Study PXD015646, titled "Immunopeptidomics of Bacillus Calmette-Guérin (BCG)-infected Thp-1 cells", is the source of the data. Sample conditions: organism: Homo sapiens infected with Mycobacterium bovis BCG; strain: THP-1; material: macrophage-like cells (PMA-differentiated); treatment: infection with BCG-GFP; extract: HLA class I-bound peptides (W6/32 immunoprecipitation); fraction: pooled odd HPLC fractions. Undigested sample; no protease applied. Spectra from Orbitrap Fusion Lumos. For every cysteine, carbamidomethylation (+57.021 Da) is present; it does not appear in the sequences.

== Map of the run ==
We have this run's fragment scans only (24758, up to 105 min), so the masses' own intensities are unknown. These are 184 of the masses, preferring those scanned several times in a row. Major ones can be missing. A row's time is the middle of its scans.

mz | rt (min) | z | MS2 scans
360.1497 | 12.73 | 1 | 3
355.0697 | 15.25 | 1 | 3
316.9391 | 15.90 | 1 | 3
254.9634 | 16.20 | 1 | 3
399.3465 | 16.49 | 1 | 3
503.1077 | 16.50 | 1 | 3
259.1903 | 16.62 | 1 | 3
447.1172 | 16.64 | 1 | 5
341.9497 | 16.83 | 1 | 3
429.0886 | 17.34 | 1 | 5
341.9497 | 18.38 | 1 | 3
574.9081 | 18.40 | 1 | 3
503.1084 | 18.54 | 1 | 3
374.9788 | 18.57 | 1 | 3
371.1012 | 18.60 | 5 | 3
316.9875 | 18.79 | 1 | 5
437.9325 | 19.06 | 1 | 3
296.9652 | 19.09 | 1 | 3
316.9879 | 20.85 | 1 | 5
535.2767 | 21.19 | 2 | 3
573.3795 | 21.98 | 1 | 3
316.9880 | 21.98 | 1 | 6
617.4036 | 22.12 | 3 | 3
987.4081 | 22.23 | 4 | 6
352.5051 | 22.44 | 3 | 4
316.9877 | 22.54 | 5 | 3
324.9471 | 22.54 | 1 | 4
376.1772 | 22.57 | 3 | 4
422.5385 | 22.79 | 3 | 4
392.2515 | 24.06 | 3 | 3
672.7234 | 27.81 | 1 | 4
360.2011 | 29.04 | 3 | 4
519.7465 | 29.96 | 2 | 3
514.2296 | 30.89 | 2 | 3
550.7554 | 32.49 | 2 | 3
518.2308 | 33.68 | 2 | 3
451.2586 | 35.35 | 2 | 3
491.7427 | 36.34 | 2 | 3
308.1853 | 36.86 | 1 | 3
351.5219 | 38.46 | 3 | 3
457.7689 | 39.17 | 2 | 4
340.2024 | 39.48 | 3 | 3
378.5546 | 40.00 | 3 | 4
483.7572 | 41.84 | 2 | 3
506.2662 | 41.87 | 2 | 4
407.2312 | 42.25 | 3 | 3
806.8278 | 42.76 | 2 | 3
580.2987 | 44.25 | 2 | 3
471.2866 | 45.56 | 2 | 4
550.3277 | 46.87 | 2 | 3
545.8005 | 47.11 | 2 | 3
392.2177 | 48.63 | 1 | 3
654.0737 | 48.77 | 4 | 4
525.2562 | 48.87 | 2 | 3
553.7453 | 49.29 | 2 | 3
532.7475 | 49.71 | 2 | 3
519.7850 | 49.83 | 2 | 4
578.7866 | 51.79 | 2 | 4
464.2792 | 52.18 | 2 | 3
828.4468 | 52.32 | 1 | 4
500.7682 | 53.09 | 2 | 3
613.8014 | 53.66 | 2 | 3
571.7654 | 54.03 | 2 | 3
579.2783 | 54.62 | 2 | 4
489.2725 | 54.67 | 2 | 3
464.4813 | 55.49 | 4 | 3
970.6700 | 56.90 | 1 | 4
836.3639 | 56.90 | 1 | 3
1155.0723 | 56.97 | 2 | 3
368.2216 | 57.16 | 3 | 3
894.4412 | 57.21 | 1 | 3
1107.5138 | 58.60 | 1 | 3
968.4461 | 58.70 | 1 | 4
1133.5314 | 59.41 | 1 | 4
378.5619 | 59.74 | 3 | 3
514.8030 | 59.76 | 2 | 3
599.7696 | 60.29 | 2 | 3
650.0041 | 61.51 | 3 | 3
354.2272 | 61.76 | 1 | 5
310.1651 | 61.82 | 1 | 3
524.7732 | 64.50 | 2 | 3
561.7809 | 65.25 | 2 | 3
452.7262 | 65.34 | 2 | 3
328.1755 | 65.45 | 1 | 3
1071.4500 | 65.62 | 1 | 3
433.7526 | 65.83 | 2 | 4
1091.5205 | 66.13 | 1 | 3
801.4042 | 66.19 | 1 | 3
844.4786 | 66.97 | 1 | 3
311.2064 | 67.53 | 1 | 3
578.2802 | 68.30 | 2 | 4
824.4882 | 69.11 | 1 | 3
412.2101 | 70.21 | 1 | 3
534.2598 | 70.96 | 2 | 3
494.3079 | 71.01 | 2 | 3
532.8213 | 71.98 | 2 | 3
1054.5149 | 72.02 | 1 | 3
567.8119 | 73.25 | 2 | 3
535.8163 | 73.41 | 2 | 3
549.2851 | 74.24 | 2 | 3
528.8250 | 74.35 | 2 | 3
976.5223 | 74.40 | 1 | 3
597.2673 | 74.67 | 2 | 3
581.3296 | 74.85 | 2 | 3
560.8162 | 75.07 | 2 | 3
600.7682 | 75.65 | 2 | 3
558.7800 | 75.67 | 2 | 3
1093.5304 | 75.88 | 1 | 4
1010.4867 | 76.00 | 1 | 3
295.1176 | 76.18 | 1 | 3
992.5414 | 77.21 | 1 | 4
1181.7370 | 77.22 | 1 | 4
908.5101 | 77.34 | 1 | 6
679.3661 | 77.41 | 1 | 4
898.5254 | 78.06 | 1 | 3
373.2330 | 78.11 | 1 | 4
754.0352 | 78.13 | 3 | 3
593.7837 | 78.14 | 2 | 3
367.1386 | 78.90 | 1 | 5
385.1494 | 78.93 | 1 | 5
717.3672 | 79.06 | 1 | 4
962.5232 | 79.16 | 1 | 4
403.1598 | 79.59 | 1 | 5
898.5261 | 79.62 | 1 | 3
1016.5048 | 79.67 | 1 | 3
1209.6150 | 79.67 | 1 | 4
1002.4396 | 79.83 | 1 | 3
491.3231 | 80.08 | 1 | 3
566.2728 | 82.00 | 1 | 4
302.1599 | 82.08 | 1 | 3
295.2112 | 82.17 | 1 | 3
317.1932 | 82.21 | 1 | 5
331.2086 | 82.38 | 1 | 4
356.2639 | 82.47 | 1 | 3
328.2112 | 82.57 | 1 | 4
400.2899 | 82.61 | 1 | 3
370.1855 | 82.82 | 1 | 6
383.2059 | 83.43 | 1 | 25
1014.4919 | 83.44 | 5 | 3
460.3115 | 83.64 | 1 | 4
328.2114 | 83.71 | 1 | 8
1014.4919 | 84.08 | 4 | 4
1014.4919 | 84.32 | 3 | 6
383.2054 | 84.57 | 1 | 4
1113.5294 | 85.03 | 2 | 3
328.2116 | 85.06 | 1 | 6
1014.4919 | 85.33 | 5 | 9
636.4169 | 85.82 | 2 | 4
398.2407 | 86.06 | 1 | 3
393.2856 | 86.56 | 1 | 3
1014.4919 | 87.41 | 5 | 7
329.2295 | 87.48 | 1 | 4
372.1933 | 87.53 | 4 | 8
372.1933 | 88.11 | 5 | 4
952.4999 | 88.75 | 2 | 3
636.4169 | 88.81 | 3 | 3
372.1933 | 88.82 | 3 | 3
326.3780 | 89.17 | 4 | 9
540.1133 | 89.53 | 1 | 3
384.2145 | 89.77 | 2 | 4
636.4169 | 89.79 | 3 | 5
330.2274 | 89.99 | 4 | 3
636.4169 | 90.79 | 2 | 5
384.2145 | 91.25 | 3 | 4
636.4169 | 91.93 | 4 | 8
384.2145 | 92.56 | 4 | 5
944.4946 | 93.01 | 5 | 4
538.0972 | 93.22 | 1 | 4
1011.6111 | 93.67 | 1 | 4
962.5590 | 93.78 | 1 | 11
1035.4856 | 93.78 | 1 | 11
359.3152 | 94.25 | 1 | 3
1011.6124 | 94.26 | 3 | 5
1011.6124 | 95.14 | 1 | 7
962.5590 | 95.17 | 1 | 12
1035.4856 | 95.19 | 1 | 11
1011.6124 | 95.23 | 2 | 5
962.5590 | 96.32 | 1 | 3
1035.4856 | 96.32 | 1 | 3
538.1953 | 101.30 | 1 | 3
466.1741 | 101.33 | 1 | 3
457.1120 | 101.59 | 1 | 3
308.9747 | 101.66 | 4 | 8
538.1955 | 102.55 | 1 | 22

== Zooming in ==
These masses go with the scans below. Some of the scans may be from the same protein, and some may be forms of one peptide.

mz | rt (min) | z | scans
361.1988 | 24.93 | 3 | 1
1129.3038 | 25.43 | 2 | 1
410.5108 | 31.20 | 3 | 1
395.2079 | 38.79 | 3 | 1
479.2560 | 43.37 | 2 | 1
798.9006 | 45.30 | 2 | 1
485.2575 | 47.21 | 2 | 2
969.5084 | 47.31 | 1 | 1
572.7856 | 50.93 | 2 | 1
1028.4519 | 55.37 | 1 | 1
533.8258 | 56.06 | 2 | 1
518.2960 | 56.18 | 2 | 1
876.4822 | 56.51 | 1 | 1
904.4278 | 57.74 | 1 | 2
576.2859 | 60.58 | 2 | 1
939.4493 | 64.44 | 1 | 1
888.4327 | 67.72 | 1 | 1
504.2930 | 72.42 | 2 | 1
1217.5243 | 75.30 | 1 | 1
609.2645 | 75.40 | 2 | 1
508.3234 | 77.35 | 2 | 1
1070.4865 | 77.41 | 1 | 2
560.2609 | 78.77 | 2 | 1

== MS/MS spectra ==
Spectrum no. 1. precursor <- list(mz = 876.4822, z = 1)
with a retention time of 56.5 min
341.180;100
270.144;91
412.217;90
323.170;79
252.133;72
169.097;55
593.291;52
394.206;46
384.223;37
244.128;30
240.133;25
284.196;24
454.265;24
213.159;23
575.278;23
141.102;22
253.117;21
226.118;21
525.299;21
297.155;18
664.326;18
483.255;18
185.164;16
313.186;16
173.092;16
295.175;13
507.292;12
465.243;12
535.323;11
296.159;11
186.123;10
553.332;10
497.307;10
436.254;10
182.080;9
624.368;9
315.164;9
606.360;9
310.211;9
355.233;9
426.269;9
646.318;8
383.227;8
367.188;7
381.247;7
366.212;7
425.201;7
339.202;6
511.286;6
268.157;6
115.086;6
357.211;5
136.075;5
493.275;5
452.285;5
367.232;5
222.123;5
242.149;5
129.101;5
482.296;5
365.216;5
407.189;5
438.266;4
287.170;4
Fragment ions:
y1 182.080
y2 253.117
y4 425.201
y6 593.291
y7 664.326
b2 213.159
b3 284.196
b4 381.247
b5 452.285
b6 553.332
b7 624.368
y4-H2O 407.189
y6-H2O 575.278
y7-H2O 646.318
b6-H2O 535.323
b7-H2O 606.360
a2 185.164
int(ATA-H2O) 226.118
int(APA) 240.133
int(ATA) 244.128
int(PAT-H2O) 252.133
int(PAT) 270.144
int(ATAA) 315.164
int(VAPA) 339.202
int(APAT) 341.180
int(PATAA) 412.217
imm Y 136.075
Best hit: LVAPATAAY (almost certain)
From: Insulin receptor substrate 2 (IRS2, Q9Y4H2, Homo sapiens)

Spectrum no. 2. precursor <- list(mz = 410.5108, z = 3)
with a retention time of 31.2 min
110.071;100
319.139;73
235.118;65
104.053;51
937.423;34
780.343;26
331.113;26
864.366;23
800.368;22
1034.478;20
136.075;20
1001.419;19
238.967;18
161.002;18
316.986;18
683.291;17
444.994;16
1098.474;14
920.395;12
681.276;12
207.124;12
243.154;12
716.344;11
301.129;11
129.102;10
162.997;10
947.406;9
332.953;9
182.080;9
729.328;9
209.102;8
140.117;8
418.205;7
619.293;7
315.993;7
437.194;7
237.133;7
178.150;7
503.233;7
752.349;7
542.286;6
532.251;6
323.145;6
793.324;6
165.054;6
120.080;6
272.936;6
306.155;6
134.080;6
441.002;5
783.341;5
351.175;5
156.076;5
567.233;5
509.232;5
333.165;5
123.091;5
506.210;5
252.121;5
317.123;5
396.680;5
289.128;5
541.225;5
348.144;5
Fragment ions:
y1 182.080
y2 319.139
y3 418.205
y4 532.251
y6 793.324
y7 864.366
y8 1001.419
y9 1098.474
b4 437.194
y2-H2O 301.129
y6-CH4SO 729.328
y7-CH4SO 800.368
y8-CH4SO 937.423
y9-CH4SO 1034.478
y9-NH3^2 541.225
b3-H2O 348.144
int(PHA) 306.155
int(HAN) 323.145
int(NVH) 351.175
int(PHANM[Oxidation]) 567.233
int(PHANM[Oxidation]N) 681.276
imm M 104.053
imm H 110.071
imm Y 136.075
Best hit: MPHANM[Oxidation]NVHY (almost certain)
From: MSL complex subunit 3 (MSL3, Q8N5Y2, Homo sapiens)

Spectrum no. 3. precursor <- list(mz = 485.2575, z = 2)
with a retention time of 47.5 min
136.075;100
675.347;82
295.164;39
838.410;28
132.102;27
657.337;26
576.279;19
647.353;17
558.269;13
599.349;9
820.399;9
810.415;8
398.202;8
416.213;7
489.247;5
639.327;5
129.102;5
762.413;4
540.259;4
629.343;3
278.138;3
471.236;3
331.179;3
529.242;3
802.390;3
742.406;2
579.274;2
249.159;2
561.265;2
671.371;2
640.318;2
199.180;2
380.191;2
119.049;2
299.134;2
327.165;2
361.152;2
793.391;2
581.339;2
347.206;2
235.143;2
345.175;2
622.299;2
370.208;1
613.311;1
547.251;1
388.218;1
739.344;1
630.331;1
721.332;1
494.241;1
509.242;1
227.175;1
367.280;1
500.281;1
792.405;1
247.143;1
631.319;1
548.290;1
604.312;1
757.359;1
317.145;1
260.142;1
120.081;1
Fragment ions:
y1 132.102
y2 295.164
y6 639.327
b2 260.142
b3 331.179
b5 489.247
b6 576.279
b7 675.347
b8 838.410
b5-H2O 471.236
b6-H2O 558.269
b7-H2O 657.337
b8-H2O 820.399
a7 647.353
a8 810.415
int(AGTS) 317.145
int(GTSV) 345.175
int(MAGT) 361.152
imm Y 136.075
Best hit: KMAGTSVYL (almost certain)
From: L-serine dehydratase/L-threonine deaminase (SDS, P20132, Homo sapiens)

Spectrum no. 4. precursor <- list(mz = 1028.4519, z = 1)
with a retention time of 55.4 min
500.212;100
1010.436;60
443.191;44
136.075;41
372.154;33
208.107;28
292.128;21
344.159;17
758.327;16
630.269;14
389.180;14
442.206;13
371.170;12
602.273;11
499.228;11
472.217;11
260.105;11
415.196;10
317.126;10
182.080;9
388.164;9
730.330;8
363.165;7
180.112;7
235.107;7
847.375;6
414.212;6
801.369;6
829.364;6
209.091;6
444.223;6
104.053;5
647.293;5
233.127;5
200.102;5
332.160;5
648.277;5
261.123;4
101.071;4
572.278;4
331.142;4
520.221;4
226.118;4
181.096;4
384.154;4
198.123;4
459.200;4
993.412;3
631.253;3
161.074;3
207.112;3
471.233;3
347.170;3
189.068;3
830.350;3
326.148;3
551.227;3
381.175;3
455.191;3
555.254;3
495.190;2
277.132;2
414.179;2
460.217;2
Fragment ions:
y1 182.080
y3 381.175
b2 226.118
b3 389.180
b4 460.217
b6 648.277
b8 847.375
y2-H2O 235.107
y3-H2O 363.165
y4-NH3 495.190
b4-H2O 442.206
b4-NH3 443.191
b5-H2O 499.228
b5-NH3 500.212
b6-H2O 630.269
b6-NH3 631.253
b7-H2O 758.327
b8-H2O 829.364
b8-NH3 830.350
a1 101.071
a2 198.123
precursor-H2O 1010.436
int(GM-CO) 161.074
int(GM) 189.068
int(QA) 200.102
int(PY-CO) 233.127
int(MQ) 260.105
int(PY) 261.123
int(YAG) 292.128
int(GMQ) 317.126
int(MQA) 331.142
int(PYA) 332.160
int(AGMQ) 388.164
int(PYAGM) 520.221
imm M 104.053
imm Y 136.075
Best hit: QPYAGMQAY (almost certain)
From: FK506-binding protein 15 (FKBP15, Q5T1M5, Homo sapiens)

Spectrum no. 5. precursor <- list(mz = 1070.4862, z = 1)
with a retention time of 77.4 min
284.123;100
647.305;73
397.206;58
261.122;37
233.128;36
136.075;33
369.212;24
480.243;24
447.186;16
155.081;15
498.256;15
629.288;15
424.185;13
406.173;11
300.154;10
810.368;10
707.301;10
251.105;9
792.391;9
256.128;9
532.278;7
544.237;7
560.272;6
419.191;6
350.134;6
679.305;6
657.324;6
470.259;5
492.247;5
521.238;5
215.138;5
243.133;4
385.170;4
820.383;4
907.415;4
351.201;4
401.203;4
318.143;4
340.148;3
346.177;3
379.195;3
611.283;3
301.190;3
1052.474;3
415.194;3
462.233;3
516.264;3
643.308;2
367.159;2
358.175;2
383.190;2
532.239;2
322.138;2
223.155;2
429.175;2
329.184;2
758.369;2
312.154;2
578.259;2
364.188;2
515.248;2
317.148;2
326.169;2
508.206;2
Fragment ions:
y2 251.105
y3 364.188
y6 647.305
y7 810.368
y8 907.415
b2 261.122
b3 424.185
b4 521.238
b5 578.259
b6 707.301
b7 820.383
y3-H2O 346.177
y5-H2O 532.239
y6-H2O 629.288
a2 233.128
a6 679.305
a7 792.391
precursor-H2O 1052.474
int(PGE) 284.123
int(GEL) 300.154
int(YPG) 318.143
int(PYP) 358.175
int(PGEL) 397.206
int(GELT) 401.203
int(PYPG) 415.194
int(YPGE) 447.186
int(PGELT) 498.256
int(PYPGE) 544.237
int(PYPGEL) 657.324
imm Y 136.075
Best hit: YPYPGELTM (almost certain)
From: PR domain zinc finger protein 1 (PRDM1, O75626, Homo sapiens)

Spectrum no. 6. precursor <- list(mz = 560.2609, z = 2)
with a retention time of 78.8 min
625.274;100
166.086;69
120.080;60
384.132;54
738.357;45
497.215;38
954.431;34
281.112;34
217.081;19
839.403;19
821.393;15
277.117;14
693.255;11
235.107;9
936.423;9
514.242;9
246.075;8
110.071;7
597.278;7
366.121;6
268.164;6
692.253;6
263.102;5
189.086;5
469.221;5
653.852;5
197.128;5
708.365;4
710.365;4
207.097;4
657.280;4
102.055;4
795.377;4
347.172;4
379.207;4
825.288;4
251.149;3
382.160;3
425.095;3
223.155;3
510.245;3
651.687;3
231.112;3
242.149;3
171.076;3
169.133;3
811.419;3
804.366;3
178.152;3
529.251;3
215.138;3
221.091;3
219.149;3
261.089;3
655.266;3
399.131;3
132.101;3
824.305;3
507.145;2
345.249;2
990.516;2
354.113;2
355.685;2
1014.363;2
Fragment ions:
y1 166.086
y2 281.112
y3 382.160
b3 384.132
b4 497.215
b5 625.274
b6 738.357
b7 839.403
b8 954.431
y2-H2O 263.102
b3-H2O 366.121
b7-H2O 821.393
b8-H2O 936.423
a4 469.221
a5 597.278
a6 710.365
int(TD-CO) 189.086
int(IT-H2O) 197.128
int(IT) 215.138
int(TD) 217.081
int(HI-CO) 223.155
int(IQ) 242.149
int(HI) 251.149
int(HIQ) 379.207
int(MHIQ) 510.245
imm H 110.071
imm F 120.080
Best hit: DMHIQITDF (almost certain)
From: 3-phosphoinositide-dependent protein kinase 1 (PDPK1, O15530, Homo sapiens)

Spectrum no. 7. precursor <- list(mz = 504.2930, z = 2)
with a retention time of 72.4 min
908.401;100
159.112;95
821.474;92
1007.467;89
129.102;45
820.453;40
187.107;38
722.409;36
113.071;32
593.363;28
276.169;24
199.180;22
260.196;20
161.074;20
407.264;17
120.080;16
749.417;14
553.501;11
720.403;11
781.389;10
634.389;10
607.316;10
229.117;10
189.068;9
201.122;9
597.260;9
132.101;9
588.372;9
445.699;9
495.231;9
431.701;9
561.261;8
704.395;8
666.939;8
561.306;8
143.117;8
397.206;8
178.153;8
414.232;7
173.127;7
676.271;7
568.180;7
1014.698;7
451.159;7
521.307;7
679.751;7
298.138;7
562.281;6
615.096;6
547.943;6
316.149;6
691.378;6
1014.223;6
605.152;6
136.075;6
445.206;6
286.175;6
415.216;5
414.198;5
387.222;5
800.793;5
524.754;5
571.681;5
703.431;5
Fragment ions:
y1 132.101
y2 260.196
y3 407.264
y5 593.363
y6 722.409
y7 821.474
b2 187.107
b3 286.175
b4 415.216
y6-H2O 704.395
b4-H2O 397.206
a2 159.112
a4 387.222
int(VES-H2O) 298.138
int(VES) 316.149
imm F 120.080
Best hit: SVVESVFKL (almost certain)
From: Eukaryotic translation initiation factor 6 (EIF6, P56537, Homo sapiens)

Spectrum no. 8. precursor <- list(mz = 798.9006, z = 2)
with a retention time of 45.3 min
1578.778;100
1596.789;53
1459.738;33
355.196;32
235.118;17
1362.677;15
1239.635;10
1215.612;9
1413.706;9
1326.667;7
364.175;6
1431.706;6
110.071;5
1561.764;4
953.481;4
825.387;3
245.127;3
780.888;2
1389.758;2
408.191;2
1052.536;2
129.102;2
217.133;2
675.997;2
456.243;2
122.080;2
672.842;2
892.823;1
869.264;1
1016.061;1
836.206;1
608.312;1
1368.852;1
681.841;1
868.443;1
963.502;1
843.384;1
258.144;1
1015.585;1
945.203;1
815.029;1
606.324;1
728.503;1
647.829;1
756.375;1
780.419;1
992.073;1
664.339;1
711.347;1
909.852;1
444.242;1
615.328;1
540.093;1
Fragment ions:
y6 711.347
y7 825.387
y8 953.481
y9 1052.536
y10 1215.612
y10^2 608.312
y11 1362.677
y11^2 681.841
y12 1459.738
b2 235.118
b11^2 672.842
b12 1431.706
b3-H2O 364.175
b7-H2O 868.443
b10-H2O 1239.635
b11-H2O 1326.667
b11-NH3^2 664.339
b12-H2O 1413.706
precursor 1596.789
int(PFY) 408.191
imm H 110.071
Best hit: HPFYVKNKGWSSF (almost certain)
From: HMG box-containing protein 1 (HBP1, O60381, Homo sapiens)

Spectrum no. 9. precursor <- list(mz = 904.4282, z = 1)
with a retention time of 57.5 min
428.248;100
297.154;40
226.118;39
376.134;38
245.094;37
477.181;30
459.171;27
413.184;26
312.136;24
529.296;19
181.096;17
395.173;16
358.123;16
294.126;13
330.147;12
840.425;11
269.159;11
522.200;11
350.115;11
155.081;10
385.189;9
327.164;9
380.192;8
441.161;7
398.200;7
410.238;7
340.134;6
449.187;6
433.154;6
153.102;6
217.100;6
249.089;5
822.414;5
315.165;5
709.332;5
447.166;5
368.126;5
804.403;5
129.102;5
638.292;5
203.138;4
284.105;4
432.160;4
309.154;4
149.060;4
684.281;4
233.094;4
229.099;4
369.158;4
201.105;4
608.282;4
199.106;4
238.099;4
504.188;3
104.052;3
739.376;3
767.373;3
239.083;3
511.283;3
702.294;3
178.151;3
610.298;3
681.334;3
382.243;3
Fragment ions:
y2 203.138
y5 428.248
y6 529.296
b2 245.094
b3 376.134
b4 477.181
b7 702.294
y6-H2O 511.283
y8-H2O 739.376
b2-CH4SO 181.096
b3-CH4SO 312.136
b4-CH4SO 413.184
b4-H2O 459.171
b7-CH4SO 638.292
b7-H2O 684.281
b8-CH4SO 709.332
a2 217.100
a4 449.187
precursor-CH4SO 840.425
int(PGA) 226.118
int(PGAA) 297.154
int(TPGA) 327.164
int(PMT) 330.147
imm M 104.052
Best hit: M[Oxidation]PMTPGAAL (highly likely); MPM[Oxidation]TPGAAL (less likely)
The site of the modification is ambiguous.
From: Insulin receptor substrate 2 (IRS2, Q9Y4H2, Homo sapiens)

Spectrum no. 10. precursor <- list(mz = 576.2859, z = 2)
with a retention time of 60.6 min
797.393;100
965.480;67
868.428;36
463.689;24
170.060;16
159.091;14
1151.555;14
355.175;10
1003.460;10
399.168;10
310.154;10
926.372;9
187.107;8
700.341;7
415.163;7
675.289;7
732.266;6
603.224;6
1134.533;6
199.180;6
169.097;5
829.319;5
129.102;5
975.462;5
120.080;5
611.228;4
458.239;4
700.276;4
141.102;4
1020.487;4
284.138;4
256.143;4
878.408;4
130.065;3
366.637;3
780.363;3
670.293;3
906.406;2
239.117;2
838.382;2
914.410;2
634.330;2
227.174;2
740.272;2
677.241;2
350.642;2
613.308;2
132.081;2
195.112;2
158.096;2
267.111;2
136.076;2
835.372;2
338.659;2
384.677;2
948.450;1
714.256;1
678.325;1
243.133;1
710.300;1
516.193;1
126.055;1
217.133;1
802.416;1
Fragment ions:
y4 613.308
y5 700.341
y6 797.393
y7 868.428
y8 965.480
b2 284.138
b3 355.175
y6-NH3 780.363
y8-NH3 948.450
a2 256.143
precursor 1151.555
int(PA-CO) 141.102
int(PA) 169.097
imm F 120.080
imm Y 136.076
imm W 159.091
Best hit: WPAPSFQRY (almost certain)
From: Ataxin-1-like (ATXN1L, P0C7T5, Homo sapiens)

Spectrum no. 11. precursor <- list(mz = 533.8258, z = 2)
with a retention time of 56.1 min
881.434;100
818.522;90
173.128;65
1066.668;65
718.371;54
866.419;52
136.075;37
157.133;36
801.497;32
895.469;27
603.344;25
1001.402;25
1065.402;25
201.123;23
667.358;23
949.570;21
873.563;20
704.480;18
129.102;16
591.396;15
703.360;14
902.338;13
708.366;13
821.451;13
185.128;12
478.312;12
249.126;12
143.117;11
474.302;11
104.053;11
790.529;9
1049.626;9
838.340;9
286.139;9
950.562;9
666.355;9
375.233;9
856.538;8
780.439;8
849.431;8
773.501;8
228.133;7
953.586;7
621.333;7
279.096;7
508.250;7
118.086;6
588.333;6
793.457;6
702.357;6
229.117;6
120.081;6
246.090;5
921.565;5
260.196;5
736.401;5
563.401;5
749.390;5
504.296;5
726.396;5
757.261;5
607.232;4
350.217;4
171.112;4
Fragment ions:
y1 118.086
y2 249.126
y6 726.396
b4 478.312
b5 591.396
b6 704.480
b7 818.522
b8 949.570
b7-NH3 801.497
a5 563.401
a7 790.529
a8 921.565
int(LVH) 350.217
imm M 104.053
Best hit: KLVHILNMV (almost certain)
From: Inhibitor of nuclear factor kappa-B kinase subunit beta (IKBKB, O14920, Homo sapiens)

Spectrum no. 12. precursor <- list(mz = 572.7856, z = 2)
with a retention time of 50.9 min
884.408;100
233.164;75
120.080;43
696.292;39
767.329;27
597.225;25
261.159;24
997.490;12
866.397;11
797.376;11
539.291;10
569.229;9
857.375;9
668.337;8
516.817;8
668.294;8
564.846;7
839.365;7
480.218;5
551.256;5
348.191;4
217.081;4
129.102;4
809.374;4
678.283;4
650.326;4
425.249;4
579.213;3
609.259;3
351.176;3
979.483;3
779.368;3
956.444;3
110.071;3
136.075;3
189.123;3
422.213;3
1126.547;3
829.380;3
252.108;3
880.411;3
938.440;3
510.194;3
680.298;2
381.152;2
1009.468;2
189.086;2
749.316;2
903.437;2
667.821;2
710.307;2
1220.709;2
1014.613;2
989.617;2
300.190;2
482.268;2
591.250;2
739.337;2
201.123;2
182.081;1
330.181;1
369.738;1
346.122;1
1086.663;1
Fragment ions:
y2 189.123
y4 425.249
y5 482.268
y6 539.291
y7 668.337
y8 797.376
y9 884.408
y10 997.490
b2 261.159
b3 348.191
b8 857.375
b9 956.444
y7-H2O 650.326
y8-H2O 779.368
y9-H2O 866.397
y10-H2O 979.483
b3-H2O 330.181
b8-H2O 839.365
b9-H2O 938.440
b10-H2O 1009.468
a2 233.164
a8 829.380
int(SE-CO) 189.086
int(LS) 201.123
int(SE) 217.081
int(GGH) 252.108
int(SEE) 346.122
int(GGHV) 351.176
int(EGGH) 381.152
imm H 110.071
imm F 120.080
Best hit: FLSEEGGHVAV (almost certain)
From: 6-phosphofructo-2-kinase/fructose-2,6-bisphosphatase 4 (PFKFB4, Q16877, Homo sapiens)

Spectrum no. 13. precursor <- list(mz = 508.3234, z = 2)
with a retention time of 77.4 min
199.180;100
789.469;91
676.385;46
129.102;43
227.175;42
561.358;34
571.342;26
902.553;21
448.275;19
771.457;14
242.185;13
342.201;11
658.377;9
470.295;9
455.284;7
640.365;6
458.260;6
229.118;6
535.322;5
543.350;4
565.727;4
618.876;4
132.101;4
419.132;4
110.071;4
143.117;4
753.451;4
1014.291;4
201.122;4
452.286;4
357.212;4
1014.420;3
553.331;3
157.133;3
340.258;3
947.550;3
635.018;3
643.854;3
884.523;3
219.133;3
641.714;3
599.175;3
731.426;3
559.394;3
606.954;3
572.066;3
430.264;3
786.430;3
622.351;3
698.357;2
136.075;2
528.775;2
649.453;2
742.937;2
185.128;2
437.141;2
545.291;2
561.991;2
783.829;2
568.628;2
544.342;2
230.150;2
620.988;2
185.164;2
Fragment ions:
y1 132.101
y2 219.133
y4 448.275
y5 561.358
y6 676.385
y7 789.469
y8 902.553
b2 227.175
b3 340.258
b4 455.284
y2-H2O 201.122
y4-H2O 430.264
y5-H2O 543.350
y6-H2O 658.377
y7-H2O 771.457
a2 199.180
int(LD) 229.118
int(KT) 230.150
int(LK) 242.185
int(LLD) 342.201
int(DLK) 357.212
int(DLKT) 458.260
int(LDLK) 470.295
Best hit: LLLDLKTSL (almost certain)
From: Zinc finger protein 106 (ZNF106, Q9H2Y7, Homo sapiens)

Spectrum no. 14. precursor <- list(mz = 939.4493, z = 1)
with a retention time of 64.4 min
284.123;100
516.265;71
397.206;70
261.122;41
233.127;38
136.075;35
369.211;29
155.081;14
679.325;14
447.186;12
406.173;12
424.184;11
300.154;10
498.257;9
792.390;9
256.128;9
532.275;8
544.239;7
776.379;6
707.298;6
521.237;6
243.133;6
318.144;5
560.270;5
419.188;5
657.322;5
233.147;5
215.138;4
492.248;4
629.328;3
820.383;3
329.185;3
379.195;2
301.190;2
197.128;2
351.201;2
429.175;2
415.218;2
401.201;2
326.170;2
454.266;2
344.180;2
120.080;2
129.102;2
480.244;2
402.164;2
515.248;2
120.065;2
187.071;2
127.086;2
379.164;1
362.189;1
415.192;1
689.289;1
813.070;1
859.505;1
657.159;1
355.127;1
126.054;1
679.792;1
Relative to scan 5, this peptide measures about 131.04 Da lighter. Recurring here: scan 5's b2, b3, b4, b6 and b7. Shifted by that mass: scan 5's y2 to 120.065 (y1 here), y3 to 233.147 (y2 here), y6 to 516.265 (y5 here), y7 to 679.325 (y6 here), y8 to 776.379 (y7 here).
Fragment ions:
y1 120.065
y2 233.147
y3 362.189
y5 516.265
y6 679.325
y7 776.379
b2 261.122
b3 424.184
b4 521.237
b6 707.298
b7 820.383
y2-H2O 215.138
y3-H2O 344.180
y4-H2O 401.201
y5-H2O 498.257
b6-H2O 689.289
a2 233.127
a7 792.390
int(PG-CO) 127.086
int(PG) 155.081
int(GE) 187.071
int(EL) 243.133
int(PGE) 284.123
int(GEL) 300.154
int(YPG) 318.144
int(PGEL) 397.206
int(YPGE) 447.186
int(PYPGE) 544.239
int(PYPGEL) 657.322
imm Y 136.075
Best hit: YPYPGELT (almost certain)
From: PR domain zinc finger protein 1 (PRDM1, O75626, Homo sapiens)

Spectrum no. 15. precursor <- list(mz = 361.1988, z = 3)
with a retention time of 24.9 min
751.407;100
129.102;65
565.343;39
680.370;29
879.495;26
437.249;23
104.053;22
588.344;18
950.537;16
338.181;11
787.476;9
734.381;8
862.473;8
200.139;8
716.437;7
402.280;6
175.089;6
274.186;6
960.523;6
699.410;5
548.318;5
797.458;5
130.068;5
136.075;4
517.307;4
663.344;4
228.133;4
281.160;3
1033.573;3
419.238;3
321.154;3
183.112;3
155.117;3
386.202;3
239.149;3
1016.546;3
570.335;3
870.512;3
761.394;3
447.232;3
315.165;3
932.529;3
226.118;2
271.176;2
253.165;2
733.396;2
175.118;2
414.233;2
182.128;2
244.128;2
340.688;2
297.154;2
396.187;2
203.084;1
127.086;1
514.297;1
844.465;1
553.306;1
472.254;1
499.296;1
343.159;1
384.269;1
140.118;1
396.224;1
Fragment ions:
y2 338.181
y3 437.249
y4 565.343
y5 680.370
y5^2 340.688
y6 751.407
y7 879.495
y8 950.537
b2 203.084
y2-NH3 321.154
y3-H2O 419.238
y4-NH3 548.318
y5-NH3 663.344
y6-H2O 733.396
y6-NH3 734.381
y7-NH3 862.473
y8-H2O 932.529
a2 175.089
int(AK) 200.139
int(DK) 244.128
int(AKA) 271.176
int(KAD) 315.165
int(KVR) 384.269
int(AKAD) 386.202
int(ADKV) 414.233
int(DKVR) 499.296
imm M 104.053
imm Y 136.075
Best hit: MAKADKVRY (almost certain)
From: High mobility group protein B3 (HMGB3, O15347, Homo sapiens)

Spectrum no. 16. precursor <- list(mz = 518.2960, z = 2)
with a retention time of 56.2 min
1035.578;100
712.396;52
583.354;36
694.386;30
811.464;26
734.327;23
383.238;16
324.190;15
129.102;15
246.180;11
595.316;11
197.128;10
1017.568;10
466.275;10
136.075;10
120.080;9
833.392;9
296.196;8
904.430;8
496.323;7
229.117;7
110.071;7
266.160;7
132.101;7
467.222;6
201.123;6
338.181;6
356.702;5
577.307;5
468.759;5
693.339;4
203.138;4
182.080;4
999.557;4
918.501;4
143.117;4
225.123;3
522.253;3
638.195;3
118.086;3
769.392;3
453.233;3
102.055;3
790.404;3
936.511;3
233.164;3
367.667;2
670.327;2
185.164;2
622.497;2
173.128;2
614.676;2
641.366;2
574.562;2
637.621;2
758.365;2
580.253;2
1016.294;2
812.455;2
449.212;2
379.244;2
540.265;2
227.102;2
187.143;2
Fragment ions:
y1 118.086
y2 246.180
y3 383.238
y4 496.323
y5 583.354
y6 712.396
y6^2 356.702
y7 811.464
b2 225.123
b3 324.190
b4 453.233
b5 540.265
b7 790.404
b8 918.501
y6-H2O 694.386
b5-H2O 522.253
a2 197.128
a3 296.196
precursor 1035.578
int(SL-CO) 173.128
int(SL) 201.123
int(VE) 229.117
int(HK) 266.160
int(SLH) 338.181
int(LHK) 379.244
int(SLHK) 466.275
int(ESLH) 467.222
imm E 102.055
imm H 110.071
Best hit: [Gln->pyro-Glu]-QLVESLHKV (almost certain)
From: Nucleoporin p54 (NUP54, Q7Z3B4, Homo sapiens)

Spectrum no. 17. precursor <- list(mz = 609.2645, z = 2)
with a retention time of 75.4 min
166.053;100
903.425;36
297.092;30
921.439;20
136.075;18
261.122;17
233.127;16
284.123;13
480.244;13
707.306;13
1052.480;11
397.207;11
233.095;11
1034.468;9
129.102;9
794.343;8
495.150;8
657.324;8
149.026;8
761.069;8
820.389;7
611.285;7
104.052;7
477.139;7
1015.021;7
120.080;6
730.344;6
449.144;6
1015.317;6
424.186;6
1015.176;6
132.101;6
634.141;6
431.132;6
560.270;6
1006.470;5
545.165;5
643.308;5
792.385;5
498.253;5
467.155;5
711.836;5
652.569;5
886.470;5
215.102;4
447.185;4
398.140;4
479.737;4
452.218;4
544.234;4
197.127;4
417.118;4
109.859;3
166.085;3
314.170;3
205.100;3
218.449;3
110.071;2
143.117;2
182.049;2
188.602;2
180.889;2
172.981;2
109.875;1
Relative to scan 5, the neutral mass is about 147.04 Da heavier. Recurring here: that scan's b2, b3, b6 and b7. Shifted by that mass: scan 5's y2 to 398.140 (y3 here), y6 to 794.343 (y7 here).
Fragment ions:
y1 166.053
y2 297.092
y3 398.140
y7 794.343
b2 261.122
b3 424.186
b6 707.306
b7 820.389
b8 921.439
b9 1052.480
y2-CH4SO 233.095
y7-CH4SO 730.344
b8-H2O 903.425
b9-H2O 1034.468
a2 233.127
int(PGE) 284.123
int(PGEL) 397.207
int(YPGE) 447.185
int(PGELT) 498.253
int(PYPGEL) 657.324
imm M 104.052
imm Y 136.075
Best hit: YPYPGELTMM[Oxidation] (almost certain)
From: PR domain zinc finger protein 1 (PRDM1, O75626, Homo sapiens)

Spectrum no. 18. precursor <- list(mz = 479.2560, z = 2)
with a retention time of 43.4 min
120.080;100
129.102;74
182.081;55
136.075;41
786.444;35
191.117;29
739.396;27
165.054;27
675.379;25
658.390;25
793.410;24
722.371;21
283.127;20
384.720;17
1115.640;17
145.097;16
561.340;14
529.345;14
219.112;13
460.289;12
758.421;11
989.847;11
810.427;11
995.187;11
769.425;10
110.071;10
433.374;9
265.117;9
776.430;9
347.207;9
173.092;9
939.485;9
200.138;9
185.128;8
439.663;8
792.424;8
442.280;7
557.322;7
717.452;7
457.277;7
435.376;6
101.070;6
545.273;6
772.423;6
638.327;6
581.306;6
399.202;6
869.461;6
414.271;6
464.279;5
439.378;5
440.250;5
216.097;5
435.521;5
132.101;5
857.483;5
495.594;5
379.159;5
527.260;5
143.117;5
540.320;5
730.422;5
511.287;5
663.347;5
Fragment ions:
y1 182.081
y2 283.127
y6 739.396
y7 810.427
b2 219.112
b3 347.207
b4 460.289
b5 561.340
b6 675.379
b7 776.430
y2-H2O 265.117
y3-H2O 379.159
y6-NH3 722.371
y7-H2O 792.424
y7-NH3 793.410
b4-H2O 442.280
b7-H2O 758.421
a2 191.117
int(AK) 200.138
int(TN) 216.097
int(AKLT) 414.271
int(KLTN) 457.277
imm F 120.080
imm Y 136.075
Best hit: FAKLTNTY (almost certain)
From: Eukaryotic translation initiation factor 6 (EIF6, P56537, Homo sapiens)

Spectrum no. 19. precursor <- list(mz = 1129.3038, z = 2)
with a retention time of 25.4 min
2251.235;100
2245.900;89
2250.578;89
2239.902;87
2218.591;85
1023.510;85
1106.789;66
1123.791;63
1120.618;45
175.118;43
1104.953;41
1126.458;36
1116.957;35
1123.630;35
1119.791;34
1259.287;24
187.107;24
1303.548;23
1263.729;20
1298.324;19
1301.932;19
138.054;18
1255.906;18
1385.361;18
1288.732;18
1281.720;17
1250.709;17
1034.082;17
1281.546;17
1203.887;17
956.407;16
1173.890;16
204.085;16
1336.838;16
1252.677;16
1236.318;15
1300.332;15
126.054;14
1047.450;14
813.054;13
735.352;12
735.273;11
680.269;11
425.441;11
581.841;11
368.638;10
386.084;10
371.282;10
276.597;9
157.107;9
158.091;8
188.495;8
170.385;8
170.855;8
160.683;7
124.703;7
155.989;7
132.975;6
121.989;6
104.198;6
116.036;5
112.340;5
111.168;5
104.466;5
Fragment ions: -
Best hit: no peptide assigned

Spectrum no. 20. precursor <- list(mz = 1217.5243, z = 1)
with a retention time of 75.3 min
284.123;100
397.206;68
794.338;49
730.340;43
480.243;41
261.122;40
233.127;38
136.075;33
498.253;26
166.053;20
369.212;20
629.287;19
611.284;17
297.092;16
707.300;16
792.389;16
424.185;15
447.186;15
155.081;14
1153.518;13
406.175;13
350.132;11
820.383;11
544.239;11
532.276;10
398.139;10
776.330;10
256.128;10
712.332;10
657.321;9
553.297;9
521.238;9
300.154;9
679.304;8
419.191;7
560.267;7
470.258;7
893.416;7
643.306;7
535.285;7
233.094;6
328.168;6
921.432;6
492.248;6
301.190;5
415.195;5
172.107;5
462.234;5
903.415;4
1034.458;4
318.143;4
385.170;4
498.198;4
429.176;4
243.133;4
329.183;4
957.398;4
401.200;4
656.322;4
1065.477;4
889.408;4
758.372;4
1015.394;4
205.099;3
The same neutral mass as scan 17, in a different charge state and at about the same time. Recurring here: that scan's b3, b6, b7, b8, y1, y2, y3 and y7.
Fragment ions:
y1 166.053
y2 297.092
y3 398.139
y7 794.338
y8 957.398
b2 261.122
b3 424.185
b4 521.238
b6 707.300
b7 820.383
b8 921.432
y2-CH4SO 233.094
y7-CH4SO 730.340
y7-H2O 776.330
b8-H2O 903.415
b9-H2O 1034.458
a2 233.127
a6 679.304
a7 792.389
precursor-CH4SO 1153.518
int(PGE) 284.123
int(GEL) 300.154
int(YPG) 318.143
int(PGEL) 397.206
int(GELT) 401.200
int(PYPG) 415.195
int(YPGE) 447.186
int(PGELT) 498.253
int(PYPGE) 544.239
int(PYPGEL) 657.321
imm Y 136.075
Best hit: YPYPGELTMM[Oxidation] (almost certain)
From: PR domain zinc finger protein 1 (PRDM1, O75626, Homo sapiens)

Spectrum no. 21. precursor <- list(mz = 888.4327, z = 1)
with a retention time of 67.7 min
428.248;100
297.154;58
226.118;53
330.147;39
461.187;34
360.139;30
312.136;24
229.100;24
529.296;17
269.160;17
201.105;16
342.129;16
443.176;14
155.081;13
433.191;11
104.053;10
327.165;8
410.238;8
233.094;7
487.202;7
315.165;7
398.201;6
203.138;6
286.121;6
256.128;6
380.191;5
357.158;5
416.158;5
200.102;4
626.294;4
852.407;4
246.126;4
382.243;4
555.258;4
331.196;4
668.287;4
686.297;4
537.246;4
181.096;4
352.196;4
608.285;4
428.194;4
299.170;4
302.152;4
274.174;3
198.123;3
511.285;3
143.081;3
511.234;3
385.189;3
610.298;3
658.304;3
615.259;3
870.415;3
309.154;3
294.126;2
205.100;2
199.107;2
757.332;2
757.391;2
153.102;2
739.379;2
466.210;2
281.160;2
Compared with scan 9, this peptide measures about 16.00 Da lighter. Recurring here: that scan's y2, y5 and y6. Moved by the same mass: scan 9's b2 to 229.100, b3 to 360.139, b4 to 461.187, b7 to 686.297.
Fragment ions:
y2 203.138
y3 274.174
y4 331.196
y5 428.248
y6 529.296
y8 757.391
b2 229.100
b3 360.139
b4 461.187
b6 615.259
b7 686.297
b8 757.332
y6-H2O 511.285
y8-H2O 739.379
b4-H2O 443.176
b7-H2O 668.287
a2 201.105
a4 433.191
a7 658.304
precursor-H2O 870.415
int(AA) 143.081
int(PG) 155.081
int(TP-H2O) 181.096
int(TP) 199.107
int(GAA) 200.102
int(MT-CO) 205.100
int(PGA) 226.118
int(MT) 233.094
int(TPG) 256.128
int(PGAA) 297.154
int(PMT-H2O) 312.136
int(TPGA) 327.165
int(PMT) 330.147
int(PMTPGA) 555.258
imm M 104.053
Best hit: MPMTPGAAL (almost certain)
From: Insulin receptor substrate 2 (IRS2, Q9Y4H2, Homo sapiens)

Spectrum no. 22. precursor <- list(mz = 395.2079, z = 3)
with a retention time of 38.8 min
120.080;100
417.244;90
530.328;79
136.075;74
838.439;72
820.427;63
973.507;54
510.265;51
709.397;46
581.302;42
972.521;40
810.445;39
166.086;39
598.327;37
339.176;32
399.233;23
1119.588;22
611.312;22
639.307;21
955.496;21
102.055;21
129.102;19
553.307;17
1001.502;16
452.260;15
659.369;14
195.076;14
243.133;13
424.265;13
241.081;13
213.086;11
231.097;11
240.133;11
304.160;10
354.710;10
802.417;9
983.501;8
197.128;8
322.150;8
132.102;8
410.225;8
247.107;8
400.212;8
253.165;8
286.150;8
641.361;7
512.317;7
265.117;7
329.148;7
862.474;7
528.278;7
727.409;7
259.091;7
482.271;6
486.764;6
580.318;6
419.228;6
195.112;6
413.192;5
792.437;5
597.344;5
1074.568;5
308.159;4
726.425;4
Fragment ions:
y1 166.086
y2 329.148
y8^2 528.278
b5 598.327
b6 726.425
b3-NH3 339.176
b4-NH3 452.260
b5-H2O 580.318
b5-NH3 581.302
b6-NH3 709.397
b6-H2O^2 354.710
b7-NH3 838.439
b7-H2O^2 419.228
b8-NH3 1001.502
int(RLE) 399.233
imm E 102.055
imm F 120.080
imm Y 136.075
Best hit: QARLEKEYF (almost certain)
From: NPC intracellular cholesterol transporter 1 (NPC1, O15118, Homo sapiens)

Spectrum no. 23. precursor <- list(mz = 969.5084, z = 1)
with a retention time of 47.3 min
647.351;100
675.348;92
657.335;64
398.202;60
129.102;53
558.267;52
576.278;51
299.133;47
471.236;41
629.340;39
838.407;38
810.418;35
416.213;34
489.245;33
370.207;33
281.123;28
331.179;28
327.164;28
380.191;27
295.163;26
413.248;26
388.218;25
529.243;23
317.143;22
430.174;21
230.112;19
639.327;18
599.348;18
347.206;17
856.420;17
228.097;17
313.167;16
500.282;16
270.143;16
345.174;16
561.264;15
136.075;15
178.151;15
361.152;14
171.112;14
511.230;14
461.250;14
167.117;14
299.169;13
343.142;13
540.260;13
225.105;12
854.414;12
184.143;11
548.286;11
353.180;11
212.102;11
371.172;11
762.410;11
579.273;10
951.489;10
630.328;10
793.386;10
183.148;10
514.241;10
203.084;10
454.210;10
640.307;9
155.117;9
The same neutral mass as scan 3, in a different charge state and at about the same time. Recurring here: scan 3's b3, b5, b6, b7, b8, y2 and y6.
Fragment ions:
y2 295.163
y6 639.327
b3 331.179
b5 489.245
b6 576.278
b7 675.348
b8 838.407
b4-NH3 371.172
b5-H2O 471.236
b6-H2O 558.267
b7-H2O 657.335
a5 461.250
a6 548.286
a7 647.351
a8 810.418
precursor-H2O 951.489
int(AGT-H2O) 212.102
int(AGT) 230.112
int(AGTS) 317.143
int(GTSV) 345.174
int(MAGT) 361.152
imm Y 136.075
Best hit: KMAGTSVYL (almost certain)
From: L-serine dehydratase/L-threonine deaminase (SDS, P20132, Homo sapiens)

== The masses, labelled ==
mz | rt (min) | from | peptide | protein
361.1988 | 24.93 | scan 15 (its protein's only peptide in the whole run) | MAKADKVRY | HMGB3 (rests on one peptide)
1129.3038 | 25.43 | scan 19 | not assigned | -
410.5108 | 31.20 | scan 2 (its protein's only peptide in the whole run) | MPHANM[Oxidation]NVHY | MSL3 (rests on one peptide)
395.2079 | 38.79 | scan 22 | QARLEKEYF | NPC1
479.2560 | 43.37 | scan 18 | FAKLTNTY | EIF6
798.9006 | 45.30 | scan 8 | HPFYVKNKGWSSF | HBP1
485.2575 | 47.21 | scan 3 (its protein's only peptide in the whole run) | KMAGTSVYL | SDS (rests on one peptide)
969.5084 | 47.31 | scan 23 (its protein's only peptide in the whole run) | KMAGTSVYL | SDS (rests on one peptide)
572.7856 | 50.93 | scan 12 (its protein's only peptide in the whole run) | FLSEEGGHVAV | PFKFB4 (rests on one peptide)
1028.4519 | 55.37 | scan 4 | QPYAGMQAY | FKBP15
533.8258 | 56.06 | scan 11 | KLVHILNMV | IKBKB
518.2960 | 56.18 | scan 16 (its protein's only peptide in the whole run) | [Gln->pyro-Glu]-QLVESLHKV | NUP54 (rests on one peptide)
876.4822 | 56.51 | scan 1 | LVAPATAAY | IRS2
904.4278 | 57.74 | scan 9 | M[Oxidation]PMTPGAAL (site uncertain) | IRS2
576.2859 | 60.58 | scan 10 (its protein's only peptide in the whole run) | WPAPSFQRY | ATXN1L (rests on one peptide)
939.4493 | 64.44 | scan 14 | YPYPGELT | PRDM1
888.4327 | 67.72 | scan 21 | MPMTPGAAL | IRS2
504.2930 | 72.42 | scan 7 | SVVESVFKL | EIF6
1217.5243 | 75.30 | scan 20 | YPYPGELTMM[Oxidation] | PRDM1
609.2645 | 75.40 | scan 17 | YPYPGELTMM[Oxidation] | PRDM1
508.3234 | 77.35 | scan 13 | LLLDLKTSL | ZNF106
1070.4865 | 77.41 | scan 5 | YPYPGELTM | PRDM1
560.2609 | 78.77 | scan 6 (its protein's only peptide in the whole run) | DMHIQITDF | PDPK1 (rests on one peptide)

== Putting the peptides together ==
- Scans 1, 9 and 21: 2 peptides of Insulin receptor substrate 2 (IRS2, Q9Y4H2, Homo sapiens). These scans cover residues 186-194 and 654-662 of its 1338 residues.
- Scans 5, 14, 17 and 20: 3 peptides of PR domain zinc finger protein 1 (PRDM1, O75626, Homo sapiens). These scans cover residues 210-219 of its 825 residues.
- Scans 7 and 18: 2 peptides of Eukaryotic translation initiation factor 6 (EIF6, P56537, Homo sapiens). These scans cover residues 16-23 and 216-224 of its 245 residues.